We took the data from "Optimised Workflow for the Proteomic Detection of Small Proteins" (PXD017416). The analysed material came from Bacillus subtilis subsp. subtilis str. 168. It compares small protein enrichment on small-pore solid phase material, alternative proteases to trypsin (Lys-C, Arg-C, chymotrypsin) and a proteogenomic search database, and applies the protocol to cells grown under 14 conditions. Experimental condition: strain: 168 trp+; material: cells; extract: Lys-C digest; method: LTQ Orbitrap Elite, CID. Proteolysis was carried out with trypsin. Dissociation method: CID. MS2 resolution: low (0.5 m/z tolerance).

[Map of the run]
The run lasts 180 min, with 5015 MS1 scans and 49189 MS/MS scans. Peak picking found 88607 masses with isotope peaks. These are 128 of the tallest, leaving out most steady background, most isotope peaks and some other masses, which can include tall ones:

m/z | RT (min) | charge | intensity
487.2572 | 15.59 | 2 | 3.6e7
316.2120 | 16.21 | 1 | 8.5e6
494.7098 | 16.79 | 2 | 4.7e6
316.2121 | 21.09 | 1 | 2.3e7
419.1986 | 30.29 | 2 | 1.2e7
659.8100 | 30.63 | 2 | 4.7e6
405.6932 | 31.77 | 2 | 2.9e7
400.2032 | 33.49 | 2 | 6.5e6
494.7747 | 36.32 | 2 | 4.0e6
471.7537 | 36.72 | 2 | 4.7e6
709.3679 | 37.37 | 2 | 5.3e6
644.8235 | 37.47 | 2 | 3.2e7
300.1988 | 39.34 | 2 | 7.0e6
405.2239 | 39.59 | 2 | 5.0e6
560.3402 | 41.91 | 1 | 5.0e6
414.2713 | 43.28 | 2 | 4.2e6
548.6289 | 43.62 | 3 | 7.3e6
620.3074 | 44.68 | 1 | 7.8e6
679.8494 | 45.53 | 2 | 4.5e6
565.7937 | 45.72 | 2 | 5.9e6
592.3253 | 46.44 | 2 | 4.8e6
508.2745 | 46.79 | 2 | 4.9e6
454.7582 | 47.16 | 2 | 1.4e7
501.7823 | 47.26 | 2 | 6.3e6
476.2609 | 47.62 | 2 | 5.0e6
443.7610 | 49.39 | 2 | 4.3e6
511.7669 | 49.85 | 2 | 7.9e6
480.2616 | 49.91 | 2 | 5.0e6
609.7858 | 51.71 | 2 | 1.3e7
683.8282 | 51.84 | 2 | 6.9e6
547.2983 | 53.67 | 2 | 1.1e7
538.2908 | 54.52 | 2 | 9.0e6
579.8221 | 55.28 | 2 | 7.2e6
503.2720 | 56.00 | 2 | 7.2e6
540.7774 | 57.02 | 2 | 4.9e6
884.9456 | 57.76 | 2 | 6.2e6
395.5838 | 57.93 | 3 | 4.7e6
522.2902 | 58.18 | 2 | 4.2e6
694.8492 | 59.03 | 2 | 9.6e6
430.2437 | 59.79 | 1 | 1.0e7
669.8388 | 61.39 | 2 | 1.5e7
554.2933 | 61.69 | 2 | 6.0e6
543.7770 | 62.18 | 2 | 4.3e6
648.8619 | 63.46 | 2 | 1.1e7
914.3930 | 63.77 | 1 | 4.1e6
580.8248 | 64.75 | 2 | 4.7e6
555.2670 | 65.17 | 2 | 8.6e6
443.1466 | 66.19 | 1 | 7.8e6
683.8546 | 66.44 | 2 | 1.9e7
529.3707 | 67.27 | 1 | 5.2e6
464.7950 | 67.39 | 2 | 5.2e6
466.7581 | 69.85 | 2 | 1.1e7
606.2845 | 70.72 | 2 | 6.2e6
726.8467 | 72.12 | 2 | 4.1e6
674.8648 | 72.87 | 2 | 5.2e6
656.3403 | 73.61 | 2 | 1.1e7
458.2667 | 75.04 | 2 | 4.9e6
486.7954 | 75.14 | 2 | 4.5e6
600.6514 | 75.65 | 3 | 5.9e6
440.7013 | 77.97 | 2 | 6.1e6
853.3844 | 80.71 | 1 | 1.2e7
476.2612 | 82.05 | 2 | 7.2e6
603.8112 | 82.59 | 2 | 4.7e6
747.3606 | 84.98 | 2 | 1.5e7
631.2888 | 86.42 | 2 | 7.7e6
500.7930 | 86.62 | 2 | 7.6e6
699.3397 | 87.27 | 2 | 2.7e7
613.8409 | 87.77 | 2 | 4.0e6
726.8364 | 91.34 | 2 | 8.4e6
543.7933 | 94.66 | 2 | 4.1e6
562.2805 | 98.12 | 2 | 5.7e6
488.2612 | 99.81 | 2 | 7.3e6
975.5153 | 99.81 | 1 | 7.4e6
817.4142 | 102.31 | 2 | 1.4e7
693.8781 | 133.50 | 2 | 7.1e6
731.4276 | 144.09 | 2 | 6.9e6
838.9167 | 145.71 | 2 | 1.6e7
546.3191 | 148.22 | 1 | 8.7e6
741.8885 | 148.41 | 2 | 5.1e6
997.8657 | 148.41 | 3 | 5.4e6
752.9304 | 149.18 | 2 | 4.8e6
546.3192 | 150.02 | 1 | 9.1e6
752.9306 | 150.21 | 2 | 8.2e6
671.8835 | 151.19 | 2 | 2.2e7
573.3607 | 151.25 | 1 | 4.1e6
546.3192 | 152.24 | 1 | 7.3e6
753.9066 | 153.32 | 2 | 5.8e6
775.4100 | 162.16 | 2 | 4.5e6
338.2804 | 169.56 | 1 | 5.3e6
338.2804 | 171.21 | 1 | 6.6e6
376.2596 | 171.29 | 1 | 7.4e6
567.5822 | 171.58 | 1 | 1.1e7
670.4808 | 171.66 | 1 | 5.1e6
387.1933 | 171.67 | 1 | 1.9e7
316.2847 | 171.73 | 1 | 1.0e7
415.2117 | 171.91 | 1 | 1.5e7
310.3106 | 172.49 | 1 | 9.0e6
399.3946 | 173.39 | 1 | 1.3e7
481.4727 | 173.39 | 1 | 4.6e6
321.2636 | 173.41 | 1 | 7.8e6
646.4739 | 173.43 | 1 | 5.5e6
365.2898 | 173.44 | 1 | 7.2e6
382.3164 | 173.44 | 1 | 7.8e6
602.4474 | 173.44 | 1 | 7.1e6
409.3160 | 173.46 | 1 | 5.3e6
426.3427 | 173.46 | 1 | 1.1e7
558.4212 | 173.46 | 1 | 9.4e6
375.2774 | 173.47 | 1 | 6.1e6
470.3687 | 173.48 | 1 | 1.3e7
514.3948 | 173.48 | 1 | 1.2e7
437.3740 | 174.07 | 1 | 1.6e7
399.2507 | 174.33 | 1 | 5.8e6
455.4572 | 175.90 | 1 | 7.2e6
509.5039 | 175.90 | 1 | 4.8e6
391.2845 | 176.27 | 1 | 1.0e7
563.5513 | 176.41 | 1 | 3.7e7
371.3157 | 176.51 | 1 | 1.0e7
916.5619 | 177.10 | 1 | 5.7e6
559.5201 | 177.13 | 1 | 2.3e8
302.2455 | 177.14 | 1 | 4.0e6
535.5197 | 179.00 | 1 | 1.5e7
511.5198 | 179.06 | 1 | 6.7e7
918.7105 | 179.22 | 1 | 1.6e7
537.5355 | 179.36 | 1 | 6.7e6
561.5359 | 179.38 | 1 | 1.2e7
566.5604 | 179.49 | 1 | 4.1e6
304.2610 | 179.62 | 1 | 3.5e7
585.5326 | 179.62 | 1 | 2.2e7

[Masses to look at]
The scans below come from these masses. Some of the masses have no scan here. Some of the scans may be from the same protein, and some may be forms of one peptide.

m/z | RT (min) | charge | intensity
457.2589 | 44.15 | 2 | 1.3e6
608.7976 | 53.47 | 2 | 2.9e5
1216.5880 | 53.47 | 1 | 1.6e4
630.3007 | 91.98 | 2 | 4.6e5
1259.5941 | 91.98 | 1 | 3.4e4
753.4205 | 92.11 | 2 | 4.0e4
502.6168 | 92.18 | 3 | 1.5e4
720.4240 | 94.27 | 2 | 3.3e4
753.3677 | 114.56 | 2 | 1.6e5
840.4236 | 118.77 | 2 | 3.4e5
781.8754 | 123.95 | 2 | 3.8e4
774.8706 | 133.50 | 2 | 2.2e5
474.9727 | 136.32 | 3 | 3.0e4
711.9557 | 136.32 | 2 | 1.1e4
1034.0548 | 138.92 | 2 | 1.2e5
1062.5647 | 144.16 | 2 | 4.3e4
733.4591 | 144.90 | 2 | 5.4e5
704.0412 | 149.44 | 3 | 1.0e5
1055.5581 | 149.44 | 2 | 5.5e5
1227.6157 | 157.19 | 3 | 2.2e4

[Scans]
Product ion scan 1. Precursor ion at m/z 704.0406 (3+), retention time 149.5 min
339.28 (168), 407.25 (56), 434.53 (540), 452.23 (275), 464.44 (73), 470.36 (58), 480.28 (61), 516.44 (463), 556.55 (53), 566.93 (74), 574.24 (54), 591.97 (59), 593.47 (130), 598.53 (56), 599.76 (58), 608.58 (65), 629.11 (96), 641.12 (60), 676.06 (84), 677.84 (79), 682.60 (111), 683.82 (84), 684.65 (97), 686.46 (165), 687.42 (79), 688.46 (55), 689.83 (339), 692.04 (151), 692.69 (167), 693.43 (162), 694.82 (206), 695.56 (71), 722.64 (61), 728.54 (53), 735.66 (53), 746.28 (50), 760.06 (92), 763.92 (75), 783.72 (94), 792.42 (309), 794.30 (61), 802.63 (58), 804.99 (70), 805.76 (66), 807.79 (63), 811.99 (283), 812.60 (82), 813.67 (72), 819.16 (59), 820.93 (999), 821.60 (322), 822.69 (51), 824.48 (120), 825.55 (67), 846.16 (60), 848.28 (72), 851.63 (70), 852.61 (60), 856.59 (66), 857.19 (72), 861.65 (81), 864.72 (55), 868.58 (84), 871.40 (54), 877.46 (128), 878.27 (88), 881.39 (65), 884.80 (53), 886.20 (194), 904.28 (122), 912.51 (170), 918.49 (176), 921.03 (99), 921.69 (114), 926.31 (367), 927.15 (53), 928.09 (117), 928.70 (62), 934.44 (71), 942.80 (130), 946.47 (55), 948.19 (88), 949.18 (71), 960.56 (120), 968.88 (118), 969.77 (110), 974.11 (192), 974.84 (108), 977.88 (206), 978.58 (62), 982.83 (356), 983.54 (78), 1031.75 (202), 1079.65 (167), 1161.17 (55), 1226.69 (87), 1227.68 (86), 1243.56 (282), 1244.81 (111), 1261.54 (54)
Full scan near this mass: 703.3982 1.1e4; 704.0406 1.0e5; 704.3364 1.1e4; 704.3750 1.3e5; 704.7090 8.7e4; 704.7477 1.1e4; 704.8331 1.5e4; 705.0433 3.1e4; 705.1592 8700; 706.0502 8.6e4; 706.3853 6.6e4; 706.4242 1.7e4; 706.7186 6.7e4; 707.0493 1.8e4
Peptide matches: {"(+43.01)-IVTIGGGSSYTPELVEGFIK": "moderate"}
Fragment assignments: 339.28 b3-H2O; 407.25 y3; 464.44 y4; 470.36 b4; 516.44 y9++; 566.93 y10++; 593.47 y5; 692.04 y12++; 728.54 b8; 735.66 y13++; 792.42 y15++; 820.93 y16++; 877.46 y17++; 926.31 b18++; 928.09 y18++; 960.56 b10-H2O; 977.88 y19++; 978.58 b10; 982.83 b19++; 1031.75 y9; 1079.65 b11

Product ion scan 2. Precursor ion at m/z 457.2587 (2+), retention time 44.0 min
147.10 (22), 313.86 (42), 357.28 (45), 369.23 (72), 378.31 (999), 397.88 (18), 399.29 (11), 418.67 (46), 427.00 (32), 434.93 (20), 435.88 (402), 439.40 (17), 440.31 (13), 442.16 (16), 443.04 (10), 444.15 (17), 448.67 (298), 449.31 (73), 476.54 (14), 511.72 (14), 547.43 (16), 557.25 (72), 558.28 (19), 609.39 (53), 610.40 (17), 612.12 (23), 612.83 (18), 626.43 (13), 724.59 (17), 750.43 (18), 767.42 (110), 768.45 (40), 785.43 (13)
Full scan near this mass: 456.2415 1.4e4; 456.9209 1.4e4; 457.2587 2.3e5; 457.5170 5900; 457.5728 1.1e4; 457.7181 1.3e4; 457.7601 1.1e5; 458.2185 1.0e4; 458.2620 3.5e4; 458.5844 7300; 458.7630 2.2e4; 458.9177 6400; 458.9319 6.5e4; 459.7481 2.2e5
Peptide matches: {"(+43.01)-DERIPLK": "strong"}
Fragment assignments: 147.10 y1; 313.86 y5++; 357.28 y3; 369.23 y6-H2O++; 378.31 y6++; 427.00 b3-NH3; 557.25 b4; 558.28 b4 isotope; 609.39 y5-NH3; 610.40 y5-NH3 isotope; 767.42 b6; 768.45 b6 isotope

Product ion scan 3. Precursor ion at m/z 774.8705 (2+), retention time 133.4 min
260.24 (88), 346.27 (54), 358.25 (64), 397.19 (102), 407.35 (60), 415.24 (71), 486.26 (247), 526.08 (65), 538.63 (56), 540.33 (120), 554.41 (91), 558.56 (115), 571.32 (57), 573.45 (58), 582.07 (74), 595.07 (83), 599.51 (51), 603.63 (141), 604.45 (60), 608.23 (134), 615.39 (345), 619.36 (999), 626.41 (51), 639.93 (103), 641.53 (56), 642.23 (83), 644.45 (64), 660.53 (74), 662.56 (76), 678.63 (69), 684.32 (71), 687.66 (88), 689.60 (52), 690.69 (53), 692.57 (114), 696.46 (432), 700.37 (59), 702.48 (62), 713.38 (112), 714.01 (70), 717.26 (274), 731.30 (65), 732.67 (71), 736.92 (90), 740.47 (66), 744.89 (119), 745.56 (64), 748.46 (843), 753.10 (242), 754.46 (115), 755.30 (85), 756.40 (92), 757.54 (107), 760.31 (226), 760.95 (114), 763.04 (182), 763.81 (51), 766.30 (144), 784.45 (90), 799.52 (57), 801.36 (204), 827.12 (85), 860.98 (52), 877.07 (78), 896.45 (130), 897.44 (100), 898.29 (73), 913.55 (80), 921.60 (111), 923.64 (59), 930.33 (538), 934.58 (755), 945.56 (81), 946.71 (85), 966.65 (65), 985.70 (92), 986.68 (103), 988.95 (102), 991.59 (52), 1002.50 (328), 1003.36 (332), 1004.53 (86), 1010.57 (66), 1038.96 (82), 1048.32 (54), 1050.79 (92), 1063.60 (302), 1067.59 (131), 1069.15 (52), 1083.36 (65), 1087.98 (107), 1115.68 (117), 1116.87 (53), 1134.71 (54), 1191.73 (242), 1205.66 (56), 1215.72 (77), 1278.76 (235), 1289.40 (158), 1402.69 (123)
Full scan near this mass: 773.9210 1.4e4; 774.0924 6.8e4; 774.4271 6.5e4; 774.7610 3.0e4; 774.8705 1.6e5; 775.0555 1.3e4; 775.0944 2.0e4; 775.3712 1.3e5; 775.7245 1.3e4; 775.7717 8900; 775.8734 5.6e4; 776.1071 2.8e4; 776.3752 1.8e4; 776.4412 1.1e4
Peptide matches: {"(+43.01)-NISGAEWEPDFLK": "strong"}
Fragment assignments: 260.24 y2; 358.25 b3; 397.19 b4-H2O; 407.35 y3; 415.24 b4; 486.26 b5; 615.39 b6; 619.36 y5; 639.93 y11++; 696.46 y12++; 748.46 y6; 784.45 b7-NH3; 801.36 b7; 913.55 b8-NH3; 930.33 b8; 934.58 y7; 1010.57 b9-NH3; 1063.60 y8; 1134.71 y9; 1191.73 y10; 1278.76 y11; 1402.69 b12

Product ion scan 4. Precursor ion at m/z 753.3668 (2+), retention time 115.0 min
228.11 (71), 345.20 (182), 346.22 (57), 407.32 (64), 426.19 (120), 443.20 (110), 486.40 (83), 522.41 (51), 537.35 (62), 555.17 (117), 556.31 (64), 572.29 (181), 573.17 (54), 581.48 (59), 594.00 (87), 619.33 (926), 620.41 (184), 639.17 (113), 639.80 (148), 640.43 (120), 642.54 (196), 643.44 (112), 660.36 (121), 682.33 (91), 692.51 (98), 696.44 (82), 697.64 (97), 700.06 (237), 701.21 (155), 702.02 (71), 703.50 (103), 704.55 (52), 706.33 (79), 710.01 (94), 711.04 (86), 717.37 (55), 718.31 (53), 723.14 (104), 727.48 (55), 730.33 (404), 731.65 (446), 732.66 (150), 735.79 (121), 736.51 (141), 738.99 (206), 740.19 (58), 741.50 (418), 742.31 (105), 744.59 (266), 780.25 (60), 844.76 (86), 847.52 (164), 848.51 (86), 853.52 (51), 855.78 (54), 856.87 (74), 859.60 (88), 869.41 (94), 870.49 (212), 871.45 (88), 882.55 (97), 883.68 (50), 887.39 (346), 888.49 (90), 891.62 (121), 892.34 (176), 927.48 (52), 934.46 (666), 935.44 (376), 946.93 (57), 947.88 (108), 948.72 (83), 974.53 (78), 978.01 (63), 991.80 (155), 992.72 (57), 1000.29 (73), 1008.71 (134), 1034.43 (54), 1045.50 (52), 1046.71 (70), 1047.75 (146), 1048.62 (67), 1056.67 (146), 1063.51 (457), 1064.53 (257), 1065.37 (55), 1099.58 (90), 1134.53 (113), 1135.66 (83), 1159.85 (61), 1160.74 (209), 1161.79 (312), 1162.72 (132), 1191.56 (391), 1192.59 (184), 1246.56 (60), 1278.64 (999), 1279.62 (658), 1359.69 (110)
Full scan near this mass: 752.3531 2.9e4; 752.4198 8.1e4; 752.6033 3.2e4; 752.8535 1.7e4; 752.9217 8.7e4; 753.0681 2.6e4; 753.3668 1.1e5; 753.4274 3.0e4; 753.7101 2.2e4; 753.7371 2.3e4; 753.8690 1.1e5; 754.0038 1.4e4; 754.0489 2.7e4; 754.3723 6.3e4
Compared with scan 3, this peptide measures about 43.01 Da lighter. The peaks in common include that scan's y5, y7, y8, y9, y10, y11, y11++ and y12++. Moved by the same mass: scan 3's b5 to 443.20, b6 to 572.29, b8 to 887.39, b12 to 1359.69.
Peptide matches: {"NISGAEWEPDFLK": "very strong"}
Fragment assignments: 228.11 b2; 407.32 y3; 426.19 b5-NH3; 443.20 b5; 522.41 y4; 555.17 b6-NH3; 572.29 b6; 573.17 b6 isotope; 619.33 y5; 620.41 y5 isotope; 639.80 y11++; 696.44 y12++; 730.33 a7 or y6-H2O; 744.59 precursor-H2O++; 869.41 b8-H2O; 887.39 b8; 888.49 b8 isotope; 934.46 y7; 935.44 y7 isotope; 1045.50 y8-H2O; 1063.51 y8; 1064.53 y8 isotope; 1099.58 b10; 1134.53 y9; 1135.66 y9 isotope; 1191.56 y10; 1192.59 y10 isotope; 1246.56 b11; 1278.64 y11; 1279.62 y11 isotope; 1359.69 b12

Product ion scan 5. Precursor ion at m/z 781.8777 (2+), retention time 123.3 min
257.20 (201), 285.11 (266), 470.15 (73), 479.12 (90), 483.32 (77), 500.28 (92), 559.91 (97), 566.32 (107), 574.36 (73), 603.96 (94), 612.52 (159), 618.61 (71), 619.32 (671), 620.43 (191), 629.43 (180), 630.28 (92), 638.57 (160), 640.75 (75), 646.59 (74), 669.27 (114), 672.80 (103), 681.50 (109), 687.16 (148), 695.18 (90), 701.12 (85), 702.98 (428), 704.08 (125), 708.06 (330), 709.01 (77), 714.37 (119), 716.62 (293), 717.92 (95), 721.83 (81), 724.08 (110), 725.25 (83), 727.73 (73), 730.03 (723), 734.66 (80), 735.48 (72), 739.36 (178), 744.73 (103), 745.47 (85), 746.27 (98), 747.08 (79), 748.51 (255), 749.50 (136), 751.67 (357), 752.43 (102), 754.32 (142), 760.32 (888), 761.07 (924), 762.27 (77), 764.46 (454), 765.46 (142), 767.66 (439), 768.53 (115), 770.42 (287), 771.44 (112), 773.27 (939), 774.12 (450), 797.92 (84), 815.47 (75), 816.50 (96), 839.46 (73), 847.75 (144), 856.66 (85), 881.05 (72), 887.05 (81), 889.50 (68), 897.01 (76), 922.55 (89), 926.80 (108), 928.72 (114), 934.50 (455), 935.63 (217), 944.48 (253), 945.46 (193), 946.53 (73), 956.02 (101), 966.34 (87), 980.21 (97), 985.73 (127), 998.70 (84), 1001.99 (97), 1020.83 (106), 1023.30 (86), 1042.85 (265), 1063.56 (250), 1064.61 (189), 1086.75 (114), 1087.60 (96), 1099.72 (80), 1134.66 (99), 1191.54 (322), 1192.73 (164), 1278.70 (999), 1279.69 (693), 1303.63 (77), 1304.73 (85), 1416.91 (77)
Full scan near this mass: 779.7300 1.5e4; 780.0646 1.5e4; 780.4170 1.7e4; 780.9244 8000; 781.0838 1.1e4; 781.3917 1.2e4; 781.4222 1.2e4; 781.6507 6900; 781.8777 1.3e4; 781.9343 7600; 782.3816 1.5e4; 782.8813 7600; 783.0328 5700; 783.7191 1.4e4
Against scan 4, this peptide measures about 57.02 Da heavier. Recurring here: that scan's y5, y7, y8, y9, y10 and y11. Shifted by that mass: scan 4's b2 to 285.11, b5 to 500.28, b6 to 629.43, b8 to 944.48, b11 to 1303.63.
Peptide matches: {"(+57.02)-NISGAEWEPDFLK": "weak"}
Fragment assignments: 257.20 a2; 285.11 b2; 483.32 b5-NH3; 500.28 b5; 619.32 y5; 620.43 y5 isotope; 629.43 b6; 630.28 b6 isotope; 748.51 y6; 749.50 y6 isotope; 773.27 precursor-H2O++; 815.47 b7; 934.50 y7; 935.63 y7 isotope; 944.48 b8; 945.46 b8 isotope; 1063.56 y8; 1064.61 y8 isotope; 1134.66 y9; 1191.54 y10; 1192.73 y10 isotope; 1278.70 y11; 1279.69 y11 isotope; 1303.63 b11; 1416.91 b12

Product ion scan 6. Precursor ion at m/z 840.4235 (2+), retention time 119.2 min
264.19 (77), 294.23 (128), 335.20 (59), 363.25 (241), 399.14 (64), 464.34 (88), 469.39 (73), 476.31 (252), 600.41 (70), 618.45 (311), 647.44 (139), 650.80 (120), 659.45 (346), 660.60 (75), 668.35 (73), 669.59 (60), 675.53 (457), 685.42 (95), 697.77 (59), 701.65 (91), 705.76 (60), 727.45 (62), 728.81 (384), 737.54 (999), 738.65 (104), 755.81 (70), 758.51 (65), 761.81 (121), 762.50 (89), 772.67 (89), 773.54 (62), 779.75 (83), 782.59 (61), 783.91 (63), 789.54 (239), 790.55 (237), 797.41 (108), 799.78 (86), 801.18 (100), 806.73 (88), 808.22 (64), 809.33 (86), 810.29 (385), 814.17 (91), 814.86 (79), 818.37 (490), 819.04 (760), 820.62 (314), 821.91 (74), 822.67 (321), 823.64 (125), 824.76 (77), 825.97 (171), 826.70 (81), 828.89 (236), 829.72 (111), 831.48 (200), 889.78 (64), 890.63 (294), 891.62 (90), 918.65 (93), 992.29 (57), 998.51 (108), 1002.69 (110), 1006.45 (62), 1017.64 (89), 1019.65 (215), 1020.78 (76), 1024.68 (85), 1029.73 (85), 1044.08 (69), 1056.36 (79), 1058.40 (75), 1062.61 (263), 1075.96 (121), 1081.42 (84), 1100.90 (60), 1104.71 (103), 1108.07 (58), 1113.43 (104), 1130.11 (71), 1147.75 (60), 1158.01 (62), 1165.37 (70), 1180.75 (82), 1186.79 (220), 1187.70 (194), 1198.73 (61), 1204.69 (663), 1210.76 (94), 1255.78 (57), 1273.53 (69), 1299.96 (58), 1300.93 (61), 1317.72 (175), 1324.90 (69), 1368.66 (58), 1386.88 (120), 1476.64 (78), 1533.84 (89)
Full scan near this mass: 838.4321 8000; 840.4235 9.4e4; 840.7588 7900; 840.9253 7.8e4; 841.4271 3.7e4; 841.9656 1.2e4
Peptide matches: {"(+43.01)-YGVIGQETNGPGGLFK": "strong"}
Fragment assignments: 264.19 b2; 294.23 y2; 335.20 a3; 363.25 b3; 464.34 y4; 476.31 b4; 600.41 y6-H2O; 618.45 y6; 659.45 y13++; 675.53 y7; 737.54 y15++; 762.50 a7; 789.54 y8; 831.48 precursor-H2O++; 890.63 y9; 1019.65 y10; 1020.78 y10 isotope; 1062.61 b10; 1147.75 y11; 1198.73 b12-H2O; 1204.69 y12; 1255.78 b13-H2O; 1317.72 y13; 1386.88 b14; 1533.84 b15

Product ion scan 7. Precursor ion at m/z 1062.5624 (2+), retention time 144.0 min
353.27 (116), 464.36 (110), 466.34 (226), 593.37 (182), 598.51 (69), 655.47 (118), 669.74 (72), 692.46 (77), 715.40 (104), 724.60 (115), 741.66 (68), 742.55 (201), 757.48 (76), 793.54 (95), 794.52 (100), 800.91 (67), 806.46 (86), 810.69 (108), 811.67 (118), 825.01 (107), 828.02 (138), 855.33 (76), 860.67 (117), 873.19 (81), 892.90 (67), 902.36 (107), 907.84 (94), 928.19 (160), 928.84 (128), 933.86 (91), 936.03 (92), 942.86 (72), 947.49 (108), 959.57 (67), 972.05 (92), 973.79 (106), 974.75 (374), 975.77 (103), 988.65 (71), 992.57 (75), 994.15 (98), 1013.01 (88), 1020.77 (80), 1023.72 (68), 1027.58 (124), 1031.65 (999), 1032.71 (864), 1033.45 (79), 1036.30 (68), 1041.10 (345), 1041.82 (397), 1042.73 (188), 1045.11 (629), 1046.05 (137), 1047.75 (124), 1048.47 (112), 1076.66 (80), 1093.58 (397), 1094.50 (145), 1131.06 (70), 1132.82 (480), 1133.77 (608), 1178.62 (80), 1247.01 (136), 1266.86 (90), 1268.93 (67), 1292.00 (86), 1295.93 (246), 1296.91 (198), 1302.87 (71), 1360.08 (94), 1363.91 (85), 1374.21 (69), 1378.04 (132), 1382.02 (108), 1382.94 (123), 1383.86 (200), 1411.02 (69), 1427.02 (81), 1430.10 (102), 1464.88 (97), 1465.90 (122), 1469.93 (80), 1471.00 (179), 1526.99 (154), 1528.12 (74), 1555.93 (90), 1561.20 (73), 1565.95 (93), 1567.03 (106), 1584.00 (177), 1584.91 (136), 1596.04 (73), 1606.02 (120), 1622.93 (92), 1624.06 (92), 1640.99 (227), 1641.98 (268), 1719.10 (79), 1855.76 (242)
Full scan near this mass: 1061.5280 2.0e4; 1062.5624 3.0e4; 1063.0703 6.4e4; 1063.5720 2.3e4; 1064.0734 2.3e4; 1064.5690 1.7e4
Peptide matches: {"(+57.02)-IVTIGGGSSYTPELVEGFIK": "moderate"}
Fragment assignments: 353.27 b3-H2O; 464.36 y4; 466.34 b4-H2O; 593.37 y5; 598.51 b6; 655.47 b7; 692.46 y6; 724.60 b8-H2O; 742.55 b8; 811.67 b9-H2O; 928.19 y18++; 974.75 b10-H2O; 975.77 b10-H2O isotope; 992.57 b10; 1031.65 y9; 1076.66 b11-NH3; 1093.58 b11; 1094.50 b11 isotope; 1132.82 y10; 1295.93 y11; 1296.91 y11 isotope; 1302.87 b13-NH3; 1382.94 y12; 1469.93 y13; 1526.99 y14; 1528.12 y14 isotope; 1565.95 y15-H2O; 1584.00 y15; 1584.91 y15 isotope; 1622.93 y16-H2O; 1624.06 y16-H2O isotope; 1640.99 y16; 1641.98 y16 isotope

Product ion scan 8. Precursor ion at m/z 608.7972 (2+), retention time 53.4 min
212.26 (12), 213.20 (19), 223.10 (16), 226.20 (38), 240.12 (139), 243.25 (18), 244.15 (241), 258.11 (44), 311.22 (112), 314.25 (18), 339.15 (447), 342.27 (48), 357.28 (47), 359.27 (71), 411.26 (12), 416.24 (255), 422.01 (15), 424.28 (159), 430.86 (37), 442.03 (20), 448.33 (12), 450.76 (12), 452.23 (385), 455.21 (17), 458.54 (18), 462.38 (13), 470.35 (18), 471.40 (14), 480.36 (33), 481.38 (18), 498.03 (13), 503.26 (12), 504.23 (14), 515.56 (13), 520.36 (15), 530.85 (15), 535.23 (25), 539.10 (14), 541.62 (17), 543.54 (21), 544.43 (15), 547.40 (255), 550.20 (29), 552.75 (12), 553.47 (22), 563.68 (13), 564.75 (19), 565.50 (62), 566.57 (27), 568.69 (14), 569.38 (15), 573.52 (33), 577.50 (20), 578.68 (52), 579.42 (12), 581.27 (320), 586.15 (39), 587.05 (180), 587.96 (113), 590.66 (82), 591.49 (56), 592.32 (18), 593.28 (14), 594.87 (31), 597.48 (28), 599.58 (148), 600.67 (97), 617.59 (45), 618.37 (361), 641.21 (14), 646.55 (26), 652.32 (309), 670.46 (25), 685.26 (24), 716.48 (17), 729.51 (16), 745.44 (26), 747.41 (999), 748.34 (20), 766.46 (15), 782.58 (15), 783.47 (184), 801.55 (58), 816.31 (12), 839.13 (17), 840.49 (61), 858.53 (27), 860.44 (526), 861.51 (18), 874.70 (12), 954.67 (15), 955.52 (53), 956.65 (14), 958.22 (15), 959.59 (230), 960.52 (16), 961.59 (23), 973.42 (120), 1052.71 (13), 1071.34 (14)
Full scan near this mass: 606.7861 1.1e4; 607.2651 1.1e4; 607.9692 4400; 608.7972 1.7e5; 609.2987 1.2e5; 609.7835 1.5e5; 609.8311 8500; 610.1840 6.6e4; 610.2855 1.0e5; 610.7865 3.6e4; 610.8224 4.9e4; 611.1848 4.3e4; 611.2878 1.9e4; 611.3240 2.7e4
Peptide matches: {"EQVIEAMGDPK": "very strong"}
Fragment assignments: 226.20 y2-H2O; 240.12 b2-H2O; 244.15 y2; 258.11 b2; 339.15 b3-H2O; 342.27 y3-NH3; 357.28 b3; 359.27 y3; 416.24 y4; 430.86 y8++; 452.23 b4-H2O; 480.36 y9++; 547.40 y5; 581.27 b5-H2O; 618.37 y6; 652.32 b6-H2O; 670.46 b6; 747.41 y7; 748.34 y7 isotope; 783.47 b7-H2O; 801.55 b7; 840.49 b8-H2O; 858.53 b8; 860.44 y8; 861.51 y8 isotope; 955.52 b9-H2O; 956.65 b9-H2O isotope; 959.59 y9; 960.52 y9 isotope; 973.42 b9

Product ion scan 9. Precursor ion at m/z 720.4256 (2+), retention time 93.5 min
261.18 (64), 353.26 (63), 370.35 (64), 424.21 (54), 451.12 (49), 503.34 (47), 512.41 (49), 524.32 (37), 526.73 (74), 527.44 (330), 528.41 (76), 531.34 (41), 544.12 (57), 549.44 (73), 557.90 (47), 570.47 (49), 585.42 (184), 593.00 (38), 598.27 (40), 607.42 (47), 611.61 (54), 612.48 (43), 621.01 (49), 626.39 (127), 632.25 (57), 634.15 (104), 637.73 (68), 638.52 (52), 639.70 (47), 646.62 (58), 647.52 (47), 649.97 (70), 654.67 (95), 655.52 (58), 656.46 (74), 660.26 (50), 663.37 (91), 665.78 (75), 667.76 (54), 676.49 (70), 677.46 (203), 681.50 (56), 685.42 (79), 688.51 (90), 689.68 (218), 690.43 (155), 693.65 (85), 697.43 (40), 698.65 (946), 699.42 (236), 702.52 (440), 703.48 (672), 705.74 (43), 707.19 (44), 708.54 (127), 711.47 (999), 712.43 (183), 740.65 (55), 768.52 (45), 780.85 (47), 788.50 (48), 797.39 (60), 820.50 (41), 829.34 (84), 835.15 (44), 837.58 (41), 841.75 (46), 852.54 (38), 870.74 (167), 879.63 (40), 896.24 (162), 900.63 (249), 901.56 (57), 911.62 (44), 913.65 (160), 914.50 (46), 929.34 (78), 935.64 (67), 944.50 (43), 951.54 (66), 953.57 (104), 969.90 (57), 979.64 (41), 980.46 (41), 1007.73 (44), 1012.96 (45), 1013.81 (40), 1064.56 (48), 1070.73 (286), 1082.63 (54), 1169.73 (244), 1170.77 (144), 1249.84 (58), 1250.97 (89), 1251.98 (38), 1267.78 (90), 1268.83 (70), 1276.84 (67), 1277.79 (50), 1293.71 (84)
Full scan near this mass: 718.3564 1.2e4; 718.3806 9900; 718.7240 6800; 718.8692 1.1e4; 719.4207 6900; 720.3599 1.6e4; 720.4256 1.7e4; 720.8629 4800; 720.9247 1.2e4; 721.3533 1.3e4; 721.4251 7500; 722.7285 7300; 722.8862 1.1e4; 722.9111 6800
Peptide matches: {"(+43.01)-KVVGLC(+57.02)NVPIGIK": "weak", "K(+43.01)VVGLC(+57.02)NVPIGIK": "very weak"}
Same sequence; the site is what is uncertain.
Fragment assignments (first sequence): 353.26 b3-NH3; 370.35 b3; 512.41 a5; 527.44 y5; 528.41 y5 isotope; 585.42 y11++; 626.39 y6; 711.47 precursor-H2O++; 740.65 y7; 797.39 b7-NH3; 900.63 y8; 901.56 y8 isotope; 913.65 b8; 914.50 b8 isotope; 1070.73 y10; 1169.73 y11; 1170.77 y11 isotope; 1276.84 b12-NH3; 1277.79 b12-NH3 isotope; 1293.71 b12

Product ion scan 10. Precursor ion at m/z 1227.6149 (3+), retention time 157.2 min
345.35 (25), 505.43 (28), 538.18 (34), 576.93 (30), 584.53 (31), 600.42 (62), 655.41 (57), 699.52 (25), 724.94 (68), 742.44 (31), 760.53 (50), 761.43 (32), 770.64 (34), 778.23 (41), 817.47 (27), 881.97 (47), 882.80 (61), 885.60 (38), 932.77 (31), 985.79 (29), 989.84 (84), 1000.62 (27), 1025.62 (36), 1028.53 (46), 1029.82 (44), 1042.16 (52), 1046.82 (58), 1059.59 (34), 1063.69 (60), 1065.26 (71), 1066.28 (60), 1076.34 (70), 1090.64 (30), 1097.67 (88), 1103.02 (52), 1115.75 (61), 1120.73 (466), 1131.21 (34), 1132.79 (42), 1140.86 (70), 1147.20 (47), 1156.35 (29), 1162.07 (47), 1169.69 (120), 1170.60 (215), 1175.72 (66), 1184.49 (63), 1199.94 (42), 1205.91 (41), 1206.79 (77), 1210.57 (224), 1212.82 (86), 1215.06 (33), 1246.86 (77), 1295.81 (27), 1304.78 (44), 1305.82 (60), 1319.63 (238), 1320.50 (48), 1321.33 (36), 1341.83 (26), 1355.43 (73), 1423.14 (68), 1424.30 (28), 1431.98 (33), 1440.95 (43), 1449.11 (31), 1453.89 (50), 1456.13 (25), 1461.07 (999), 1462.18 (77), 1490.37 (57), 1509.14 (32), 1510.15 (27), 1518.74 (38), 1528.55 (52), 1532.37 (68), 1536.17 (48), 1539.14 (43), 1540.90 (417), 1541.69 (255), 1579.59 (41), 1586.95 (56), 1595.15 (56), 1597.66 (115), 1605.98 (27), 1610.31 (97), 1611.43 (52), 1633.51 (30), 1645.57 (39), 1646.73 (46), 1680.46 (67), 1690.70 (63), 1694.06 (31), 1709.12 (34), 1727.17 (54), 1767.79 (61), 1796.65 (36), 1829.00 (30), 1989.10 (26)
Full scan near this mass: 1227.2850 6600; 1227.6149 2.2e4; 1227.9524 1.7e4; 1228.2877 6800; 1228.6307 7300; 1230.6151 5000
Peptide matches: {"DIEELC(+57.02)PNAWLVNFTN(+0.98)PAGMVTEALLRYSNLK via the M+1 peak": "weak", "DIEELC(+57.02)PNAWLVN(+0.98)FTNPAGMVTEALLRYSNLK via the M+1 peak": "very weak"}
Fragment assignments (first sequence): 600.42 b5; 881.97 y16++; 989.84 y18++; 1120.73 y20++; 1170.60 y21++; 1206.79 y10; 1210.57 b10-H2O; 1319.63 y23++; 1355.43 y24++; 1461.07 y26++; 1540.90 y27++; 1597.66 y28++; 1610.31 b28++

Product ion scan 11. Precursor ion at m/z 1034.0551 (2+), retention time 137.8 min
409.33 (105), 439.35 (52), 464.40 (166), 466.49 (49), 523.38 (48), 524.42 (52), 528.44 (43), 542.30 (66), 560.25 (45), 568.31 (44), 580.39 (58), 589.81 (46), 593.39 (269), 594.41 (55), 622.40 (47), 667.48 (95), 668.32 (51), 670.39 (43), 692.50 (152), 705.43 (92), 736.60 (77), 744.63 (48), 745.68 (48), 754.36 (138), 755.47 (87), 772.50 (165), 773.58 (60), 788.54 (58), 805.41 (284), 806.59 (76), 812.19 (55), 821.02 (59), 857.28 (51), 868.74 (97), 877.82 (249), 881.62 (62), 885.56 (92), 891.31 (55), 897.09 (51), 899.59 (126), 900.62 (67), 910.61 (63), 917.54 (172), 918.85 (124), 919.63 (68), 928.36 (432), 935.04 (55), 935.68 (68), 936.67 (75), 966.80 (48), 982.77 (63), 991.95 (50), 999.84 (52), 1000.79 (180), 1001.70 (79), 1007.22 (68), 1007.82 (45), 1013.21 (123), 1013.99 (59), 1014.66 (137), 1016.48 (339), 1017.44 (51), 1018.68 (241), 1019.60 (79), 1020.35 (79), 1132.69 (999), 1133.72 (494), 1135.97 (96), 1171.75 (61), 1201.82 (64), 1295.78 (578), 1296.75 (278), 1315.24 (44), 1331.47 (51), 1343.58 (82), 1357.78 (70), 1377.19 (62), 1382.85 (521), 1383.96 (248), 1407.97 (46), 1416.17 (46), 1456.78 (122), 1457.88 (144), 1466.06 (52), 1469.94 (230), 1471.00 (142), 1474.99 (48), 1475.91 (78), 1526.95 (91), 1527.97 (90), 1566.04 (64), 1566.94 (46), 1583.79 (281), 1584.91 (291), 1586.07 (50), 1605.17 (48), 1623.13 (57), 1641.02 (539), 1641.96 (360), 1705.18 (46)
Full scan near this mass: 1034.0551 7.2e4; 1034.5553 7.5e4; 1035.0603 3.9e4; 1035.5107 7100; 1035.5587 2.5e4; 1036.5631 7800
Peptide matches: {"IVTIGGGSSYTPELVEGFIK": "very strong"}
Fragment assignments: 409.33 b4-H2O; 464.40 y4; 466.49 b5-H2O; 523.38 b6-H2O; 580.39 b7-H2O; 593.39 y5; 594.41 y5 isotope; 667.48 b8-H2O; 668.32 b8-H2O isotope; 692.50 y6; 754.36 b9-H2O; 755.47 b9-H2O isotope; 772.50 b9; 773.58 b9 isotope; 788.54 y7-NH3; 821.02 y16++; 868.74 y17-H2O++; 877.82 y17++; 917.54 b10-H2O; 928.36 y18++; 935.68 b10; 1014.66 y9-NH3; 1018.68 b11-H2O; 1019.60 b11-H2O isotope; 1132.69 y10; 1295.78 y11; 1296.75 y11 isotope; 1357.78 b14-H2O; 1382.85 y12; 1383.96 y12 isotope; 1456.78 b15-H2O; 1469.94 y13; 1471.00 y13 isotope; 1474.99 b15; 1526.95 y14; 1527.97 y14 isotope; 1583.79 y15; 1584.91 y15 isotope; 1641.02 y16; 1641.96 y16 isotope

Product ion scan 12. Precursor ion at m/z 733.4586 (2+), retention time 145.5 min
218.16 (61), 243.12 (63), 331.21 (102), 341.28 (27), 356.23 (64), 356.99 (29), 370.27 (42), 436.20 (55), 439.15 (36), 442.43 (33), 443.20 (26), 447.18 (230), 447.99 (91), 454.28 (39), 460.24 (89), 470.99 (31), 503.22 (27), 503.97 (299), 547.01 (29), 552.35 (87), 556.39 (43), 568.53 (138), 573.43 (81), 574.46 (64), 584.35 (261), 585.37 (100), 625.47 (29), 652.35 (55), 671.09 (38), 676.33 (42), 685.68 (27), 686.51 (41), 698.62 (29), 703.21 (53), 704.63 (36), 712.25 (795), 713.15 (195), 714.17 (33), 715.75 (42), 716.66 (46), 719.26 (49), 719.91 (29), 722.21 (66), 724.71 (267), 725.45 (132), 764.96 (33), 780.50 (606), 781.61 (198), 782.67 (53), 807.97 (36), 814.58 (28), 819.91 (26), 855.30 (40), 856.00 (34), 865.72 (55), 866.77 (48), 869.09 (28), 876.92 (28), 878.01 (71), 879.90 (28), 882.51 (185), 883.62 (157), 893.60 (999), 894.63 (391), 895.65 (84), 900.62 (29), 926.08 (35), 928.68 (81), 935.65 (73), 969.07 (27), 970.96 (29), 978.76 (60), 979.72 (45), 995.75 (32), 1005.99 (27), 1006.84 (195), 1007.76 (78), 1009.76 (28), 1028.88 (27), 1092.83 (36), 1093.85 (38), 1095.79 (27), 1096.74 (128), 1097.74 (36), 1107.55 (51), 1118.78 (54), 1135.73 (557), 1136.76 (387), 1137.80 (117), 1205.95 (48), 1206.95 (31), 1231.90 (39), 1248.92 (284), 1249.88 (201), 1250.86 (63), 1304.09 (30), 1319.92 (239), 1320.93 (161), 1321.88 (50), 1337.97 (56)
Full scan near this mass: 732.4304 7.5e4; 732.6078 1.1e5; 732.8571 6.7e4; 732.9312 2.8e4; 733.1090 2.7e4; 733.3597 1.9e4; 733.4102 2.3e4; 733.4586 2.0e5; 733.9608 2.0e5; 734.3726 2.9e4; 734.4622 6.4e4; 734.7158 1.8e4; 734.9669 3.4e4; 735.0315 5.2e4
Peptide matches: {"(+43.01)-GLRTIPVILEIAK": "moderate"}
Fragment assignments: 218.16 y2; 331.21 y3; 370.27 b3; 454.28 b4-NH3; 460.24 y4; 503.97 b9++; 568.53 b10++; 573.43 y5; 584.35 b5; 585.37 b5 isotope; 686.51 y6; 724.71 precursor-H2O++; 780.50 b7; 781.61 b7 isotope; 882.51 y8; 893.60 b8; 894.63 b8 isotope; 995.75 y9; 1096.74 y10; 1097.74 y10 isotope; 1118.78 b10-NH3; 1135.73 b10; 1136.76 b10 isotope; 1248.92 b11; 1249.88 b11 isotope; 1319.92 b12; 1320.93 b12 isotope

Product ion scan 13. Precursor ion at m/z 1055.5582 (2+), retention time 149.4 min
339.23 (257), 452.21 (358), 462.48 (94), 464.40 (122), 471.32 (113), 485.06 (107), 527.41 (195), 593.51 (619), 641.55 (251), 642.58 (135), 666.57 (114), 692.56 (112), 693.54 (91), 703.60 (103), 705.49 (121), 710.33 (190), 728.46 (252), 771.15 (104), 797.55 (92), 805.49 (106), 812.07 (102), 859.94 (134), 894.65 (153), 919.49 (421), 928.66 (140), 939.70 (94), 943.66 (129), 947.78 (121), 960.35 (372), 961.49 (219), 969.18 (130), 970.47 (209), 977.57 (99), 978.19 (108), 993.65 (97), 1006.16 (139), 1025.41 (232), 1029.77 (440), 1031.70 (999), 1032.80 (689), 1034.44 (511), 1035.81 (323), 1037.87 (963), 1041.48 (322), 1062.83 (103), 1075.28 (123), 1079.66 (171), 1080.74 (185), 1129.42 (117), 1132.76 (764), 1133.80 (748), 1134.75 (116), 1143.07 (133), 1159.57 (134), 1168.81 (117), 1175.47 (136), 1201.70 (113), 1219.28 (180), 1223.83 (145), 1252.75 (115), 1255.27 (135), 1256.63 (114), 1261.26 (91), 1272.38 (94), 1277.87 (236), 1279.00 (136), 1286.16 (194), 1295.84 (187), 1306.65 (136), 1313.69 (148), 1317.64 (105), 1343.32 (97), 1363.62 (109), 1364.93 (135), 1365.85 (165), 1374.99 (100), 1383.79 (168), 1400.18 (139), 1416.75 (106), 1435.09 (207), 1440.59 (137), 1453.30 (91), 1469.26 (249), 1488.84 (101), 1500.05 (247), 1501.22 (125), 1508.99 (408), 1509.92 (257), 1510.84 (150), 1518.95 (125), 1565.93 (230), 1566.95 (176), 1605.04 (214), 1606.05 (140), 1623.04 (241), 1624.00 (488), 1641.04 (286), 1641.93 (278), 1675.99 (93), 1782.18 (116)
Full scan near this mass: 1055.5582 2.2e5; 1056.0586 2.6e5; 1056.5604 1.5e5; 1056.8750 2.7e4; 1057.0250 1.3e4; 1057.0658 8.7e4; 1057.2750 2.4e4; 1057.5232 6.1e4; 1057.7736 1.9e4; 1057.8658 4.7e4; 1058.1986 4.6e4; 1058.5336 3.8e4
Compared with scan 11, this peptide measures about 43.01 Da heavier. The peaks in common include scan 11's y4, y5, y6, y10, y11 and y16.
Peptide matches: {"(+43.01)-IVTIGGGSSYTPELVEGFIK": "strong"}
Fragment assignments: 339.23 b3-H2O; 452.21 b4-H2O; 464.40 y4; 527.41 b5; 593.51 y5; 641.55 b7; 642.58 b7 isotope; 692.56 y6; 728.46 b8; 797.55 b9-H2O; 805.49 y7; 1031.70 y9; 1032.80 y9 isotope; 1079.66 b11; 1132.76 y10; 1295.84 y11; 1365.85 y12-NH3; 1565.93 y15-H2O; 1566.95 y15-H2O isotope; 1641.04 y16; 1641.93 y16 isotope

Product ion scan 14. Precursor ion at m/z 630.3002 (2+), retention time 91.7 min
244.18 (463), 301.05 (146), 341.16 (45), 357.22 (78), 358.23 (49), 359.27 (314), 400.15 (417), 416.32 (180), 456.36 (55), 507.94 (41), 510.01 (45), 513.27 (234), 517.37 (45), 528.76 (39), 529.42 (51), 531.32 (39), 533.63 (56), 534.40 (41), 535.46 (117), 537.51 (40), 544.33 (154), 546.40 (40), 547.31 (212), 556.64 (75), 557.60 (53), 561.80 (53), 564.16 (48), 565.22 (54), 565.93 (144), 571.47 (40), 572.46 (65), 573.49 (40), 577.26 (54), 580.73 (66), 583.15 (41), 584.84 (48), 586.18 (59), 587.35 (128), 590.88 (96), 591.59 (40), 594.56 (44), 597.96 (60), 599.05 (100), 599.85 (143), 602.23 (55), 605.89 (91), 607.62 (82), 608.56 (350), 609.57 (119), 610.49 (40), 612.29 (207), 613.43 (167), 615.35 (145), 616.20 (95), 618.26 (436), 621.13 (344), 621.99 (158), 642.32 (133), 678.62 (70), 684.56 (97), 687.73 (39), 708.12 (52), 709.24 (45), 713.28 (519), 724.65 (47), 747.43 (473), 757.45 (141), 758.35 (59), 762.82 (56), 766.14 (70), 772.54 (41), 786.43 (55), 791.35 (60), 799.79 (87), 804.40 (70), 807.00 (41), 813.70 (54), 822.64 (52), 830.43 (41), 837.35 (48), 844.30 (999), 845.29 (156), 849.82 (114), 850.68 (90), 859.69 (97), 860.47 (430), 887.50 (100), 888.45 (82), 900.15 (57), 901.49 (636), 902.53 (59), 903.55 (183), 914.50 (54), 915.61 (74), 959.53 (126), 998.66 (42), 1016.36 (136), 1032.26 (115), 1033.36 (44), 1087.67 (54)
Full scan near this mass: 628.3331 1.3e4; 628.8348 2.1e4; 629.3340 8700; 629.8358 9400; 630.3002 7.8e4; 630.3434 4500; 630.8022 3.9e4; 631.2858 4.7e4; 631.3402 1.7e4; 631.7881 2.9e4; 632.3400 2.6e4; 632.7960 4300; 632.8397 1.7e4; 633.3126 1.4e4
Relative to scan 8, the neutral mass is about 43.01 Da heavier. Shared peaks include that scan's y2, y3, y4, y5, y6, y7, y8 and y9. Moved by the same mass: scan 8's b2 to 301.05, b3 to 400.15, b6 to 713.28, b7 to 844.30, b8 to 901.49.
Peptide matches: {"(+43.01)-EQVIEAMGDPK": "strong"}
Fragment assignments: 244.18 y2; 301.05 b2; 341.16 y3-H2O; 359.27 y3; 400.15 b3; 416.32 y4; 513.27 b4; 544.33 y10++; 547.31 y5; 618.26 y6; 621.13 precursor-H2O++; 642.32 b5; 713.28 b6; 747.43 y7; 844.30 b7; 845.29 b7 isotope; 860.47 y8; 901.49 b8; 902.53 b8 isotope; 959.53 y9; 1016.36 b9; 1087.67 y10

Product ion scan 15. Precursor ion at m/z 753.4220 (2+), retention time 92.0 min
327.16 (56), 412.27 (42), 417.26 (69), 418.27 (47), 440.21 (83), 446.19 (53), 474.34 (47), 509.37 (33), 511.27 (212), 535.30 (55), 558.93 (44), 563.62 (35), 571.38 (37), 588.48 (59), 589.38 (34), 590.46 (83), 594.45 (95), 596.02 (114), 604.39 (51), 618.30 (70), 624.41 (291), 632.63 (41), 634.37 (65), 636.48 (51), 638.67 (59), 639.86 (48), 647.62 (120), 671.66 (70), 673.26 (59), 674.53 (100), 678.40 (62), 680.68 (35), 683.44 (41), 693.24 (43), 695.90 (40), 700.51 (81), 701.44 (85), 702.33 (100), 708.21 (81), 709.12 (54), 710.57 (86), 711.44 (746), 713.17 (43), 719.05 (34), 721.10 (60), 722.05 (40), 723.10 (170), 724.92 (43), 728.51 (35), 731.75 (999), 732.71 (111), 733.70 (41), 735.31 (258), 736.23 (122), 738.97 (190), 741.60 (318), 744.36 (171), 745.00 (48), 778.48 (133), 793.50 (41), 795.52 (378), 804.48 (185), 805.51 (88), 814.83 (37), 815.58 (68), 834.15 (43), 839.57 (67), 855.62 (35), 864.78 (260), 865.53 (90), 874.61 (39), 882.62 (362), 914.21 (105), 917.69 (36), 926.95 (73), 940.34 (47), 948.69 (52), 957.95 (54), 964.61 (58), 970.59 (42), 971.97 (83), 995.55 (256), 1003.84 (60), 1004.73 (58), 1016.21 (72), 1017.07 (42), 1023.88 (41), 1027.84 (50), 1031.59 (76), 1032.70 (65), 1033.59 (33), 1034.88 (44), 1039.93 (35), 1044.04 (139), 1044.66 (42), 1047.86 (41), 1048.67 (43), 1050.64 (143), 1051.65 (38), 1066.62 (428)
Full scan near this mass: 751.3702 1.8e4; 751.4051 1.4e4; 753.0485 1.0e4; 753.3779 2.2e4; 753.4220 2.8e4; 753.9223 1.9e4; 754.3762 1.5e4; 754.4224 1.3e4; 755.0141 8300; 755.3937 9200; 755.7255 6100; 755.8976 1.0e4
Peptide matches: {"DPNLAIK(+43.01)PPQLEK": "strong"}
Fragment assignments: 327.16 b3; 412.27 a4; 440.21 b4; 511.27 b5; 590.46 y10++; 624.41 b6; 647.62 y11++; 711.44 y6; 744.36 precursor-H2O++; 778.48 b7-NH3; 795.52 b7; 882.62 y7; 995.55 y8; 1048.67 y9-H2O; 1066.62 y9

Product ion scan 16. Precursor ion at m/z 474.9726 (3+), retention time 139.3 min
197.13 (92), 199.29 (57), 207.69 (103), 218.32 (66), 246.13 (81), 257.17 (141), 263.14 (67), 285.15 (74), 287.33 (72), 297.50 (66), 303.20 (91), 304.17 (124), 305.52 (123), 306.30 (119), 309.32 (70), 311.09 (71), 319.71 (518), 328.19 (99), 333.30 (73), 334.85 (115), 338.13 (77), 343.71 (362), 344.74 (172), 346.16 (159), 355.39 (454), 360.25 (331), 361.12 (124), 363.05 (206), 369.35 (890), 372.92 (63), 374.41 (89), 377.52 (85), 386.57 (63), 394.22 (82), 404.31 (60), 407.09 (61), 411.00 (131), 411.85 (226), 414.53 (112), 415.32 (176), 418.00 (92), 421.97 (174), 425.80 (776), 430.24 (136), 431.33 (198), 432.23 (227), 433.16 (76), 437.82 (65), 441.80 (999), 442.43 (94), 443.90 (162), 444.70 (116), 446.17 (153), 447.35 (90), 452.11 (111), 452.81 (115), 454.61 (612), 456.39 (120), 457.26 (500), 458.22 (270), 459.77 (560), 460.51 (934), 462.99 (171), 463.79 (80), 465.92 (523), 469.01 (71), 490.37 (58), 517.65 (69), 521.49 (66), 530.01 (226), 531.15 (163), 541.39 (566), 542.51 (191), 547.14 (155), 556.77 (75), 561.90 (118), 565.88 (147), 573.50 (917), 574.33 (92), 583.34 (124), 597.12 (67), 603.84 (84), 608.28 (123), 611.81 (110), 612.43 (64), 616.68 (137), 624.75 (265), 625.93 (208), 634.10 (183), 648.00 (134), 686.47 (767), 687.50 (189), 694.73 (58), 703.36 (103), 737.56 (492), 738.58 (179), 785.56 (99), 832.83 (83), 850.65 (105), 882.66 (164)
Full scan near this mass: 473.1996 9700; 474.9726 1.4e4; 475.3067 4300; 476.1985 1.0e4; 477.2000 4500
Peptide matches: {"GLRTIPVILEIAK": "very strong"}
Fragment assignments: 218.32 y2; 287.33 y5++; 309.32 b3-H2O; 319.71 b6++; 343.71 y6++; 369.35 b7++; 425.80 b8++; 441.80 y8++; 460.51 y4; 541.39 b5; 542.51 b5 isotope; 547.14 b10++; 573.50 y5; 574.33 y5 isotope; 686.47 y6; 687.50 y6 isotope; 737.56 b7; 738.58 b7 isotope; 785.56 y7; 850.65 b8; 882.66 y8

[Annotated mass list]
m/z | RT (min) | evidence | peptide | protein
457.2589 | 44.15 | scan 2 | (+43.01)-DERIPLK | licH
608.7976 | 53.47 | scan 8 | EQVIEAMGDPK | licH
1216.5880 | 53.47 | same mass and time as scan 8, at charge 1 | EQVIEAMGDPK | licH
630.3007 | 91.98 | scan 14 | (+43.01)-EQVIEAMGDPK | licH
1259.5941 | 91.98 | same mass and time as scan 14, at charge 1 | (+43.01)-EQVIEAMGDPK | licH
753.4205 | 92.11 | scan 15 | DPNLAIK(+43.01)PPQLEK | licH
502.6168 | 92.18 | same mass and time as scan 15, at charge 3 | DPNLAIK(+43.01)PPQLEK | licH
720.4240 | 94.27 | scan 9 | (+43.01)-KVVGLC(+57.02)NVPIGIK (site uncertain) | licH
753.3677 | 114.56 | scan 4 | NISGAEWEPDFLK | licH
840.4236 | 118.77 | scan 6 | (+43.01)-YGVIGQETNGPGGLFK | licH
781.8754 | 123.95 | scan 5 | (+57.02)-NISGAEWEPDFLK (uncertain) | licH, if the peptide is right
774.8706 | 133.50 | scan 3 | (+43.01)-NISGAEWEPDFLK | licH
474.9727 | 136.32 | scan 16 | GLRTIPVILEIAK | licH
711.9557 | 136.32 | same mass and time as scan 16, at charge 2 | GLRTIPVILEIAK | licH
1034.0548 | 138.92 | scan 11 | IVTIGGGSSYTPELVEGFIK | licH
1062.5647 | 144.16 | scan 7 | (+57.02)-IVTIGGGSSYTPELVEGFIK (uncertain) | licH, if the peptide is right
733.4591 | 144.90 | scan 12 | (+43.01)-GLRTIPVILEIAK (uncertain) | licH, if the peptide is right
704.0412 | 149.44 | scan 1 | (+43.01)-IVTIGGGSSYTPELVEGFIK (uncertain) | licH, if the peptide is right
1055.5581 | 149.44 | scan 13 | (+43.01)-IVTIGGGSSYTPELVEGFIK | licH
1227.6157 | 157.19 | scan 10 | DIEELC(+57.02)PNAWLVNFTN(+0.98)PAGMVTEALLRYSNLK via the M+1 peak (uncertain) | licH, if the peptide is right

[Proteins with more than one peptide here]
- Scans 2, 3, 4, 6, 8, 9, 11, 13, 14, 15 and 16: 8 peptides of Probable 6-phospho-beta-glucosidase (licH, P46320). These scans cover residues 7-26, 99-134, 167-179, 218-228, 235-247 and 297-309 of its 442 residues. Scans 1, 5, 7, 10 and 12 may belong here too.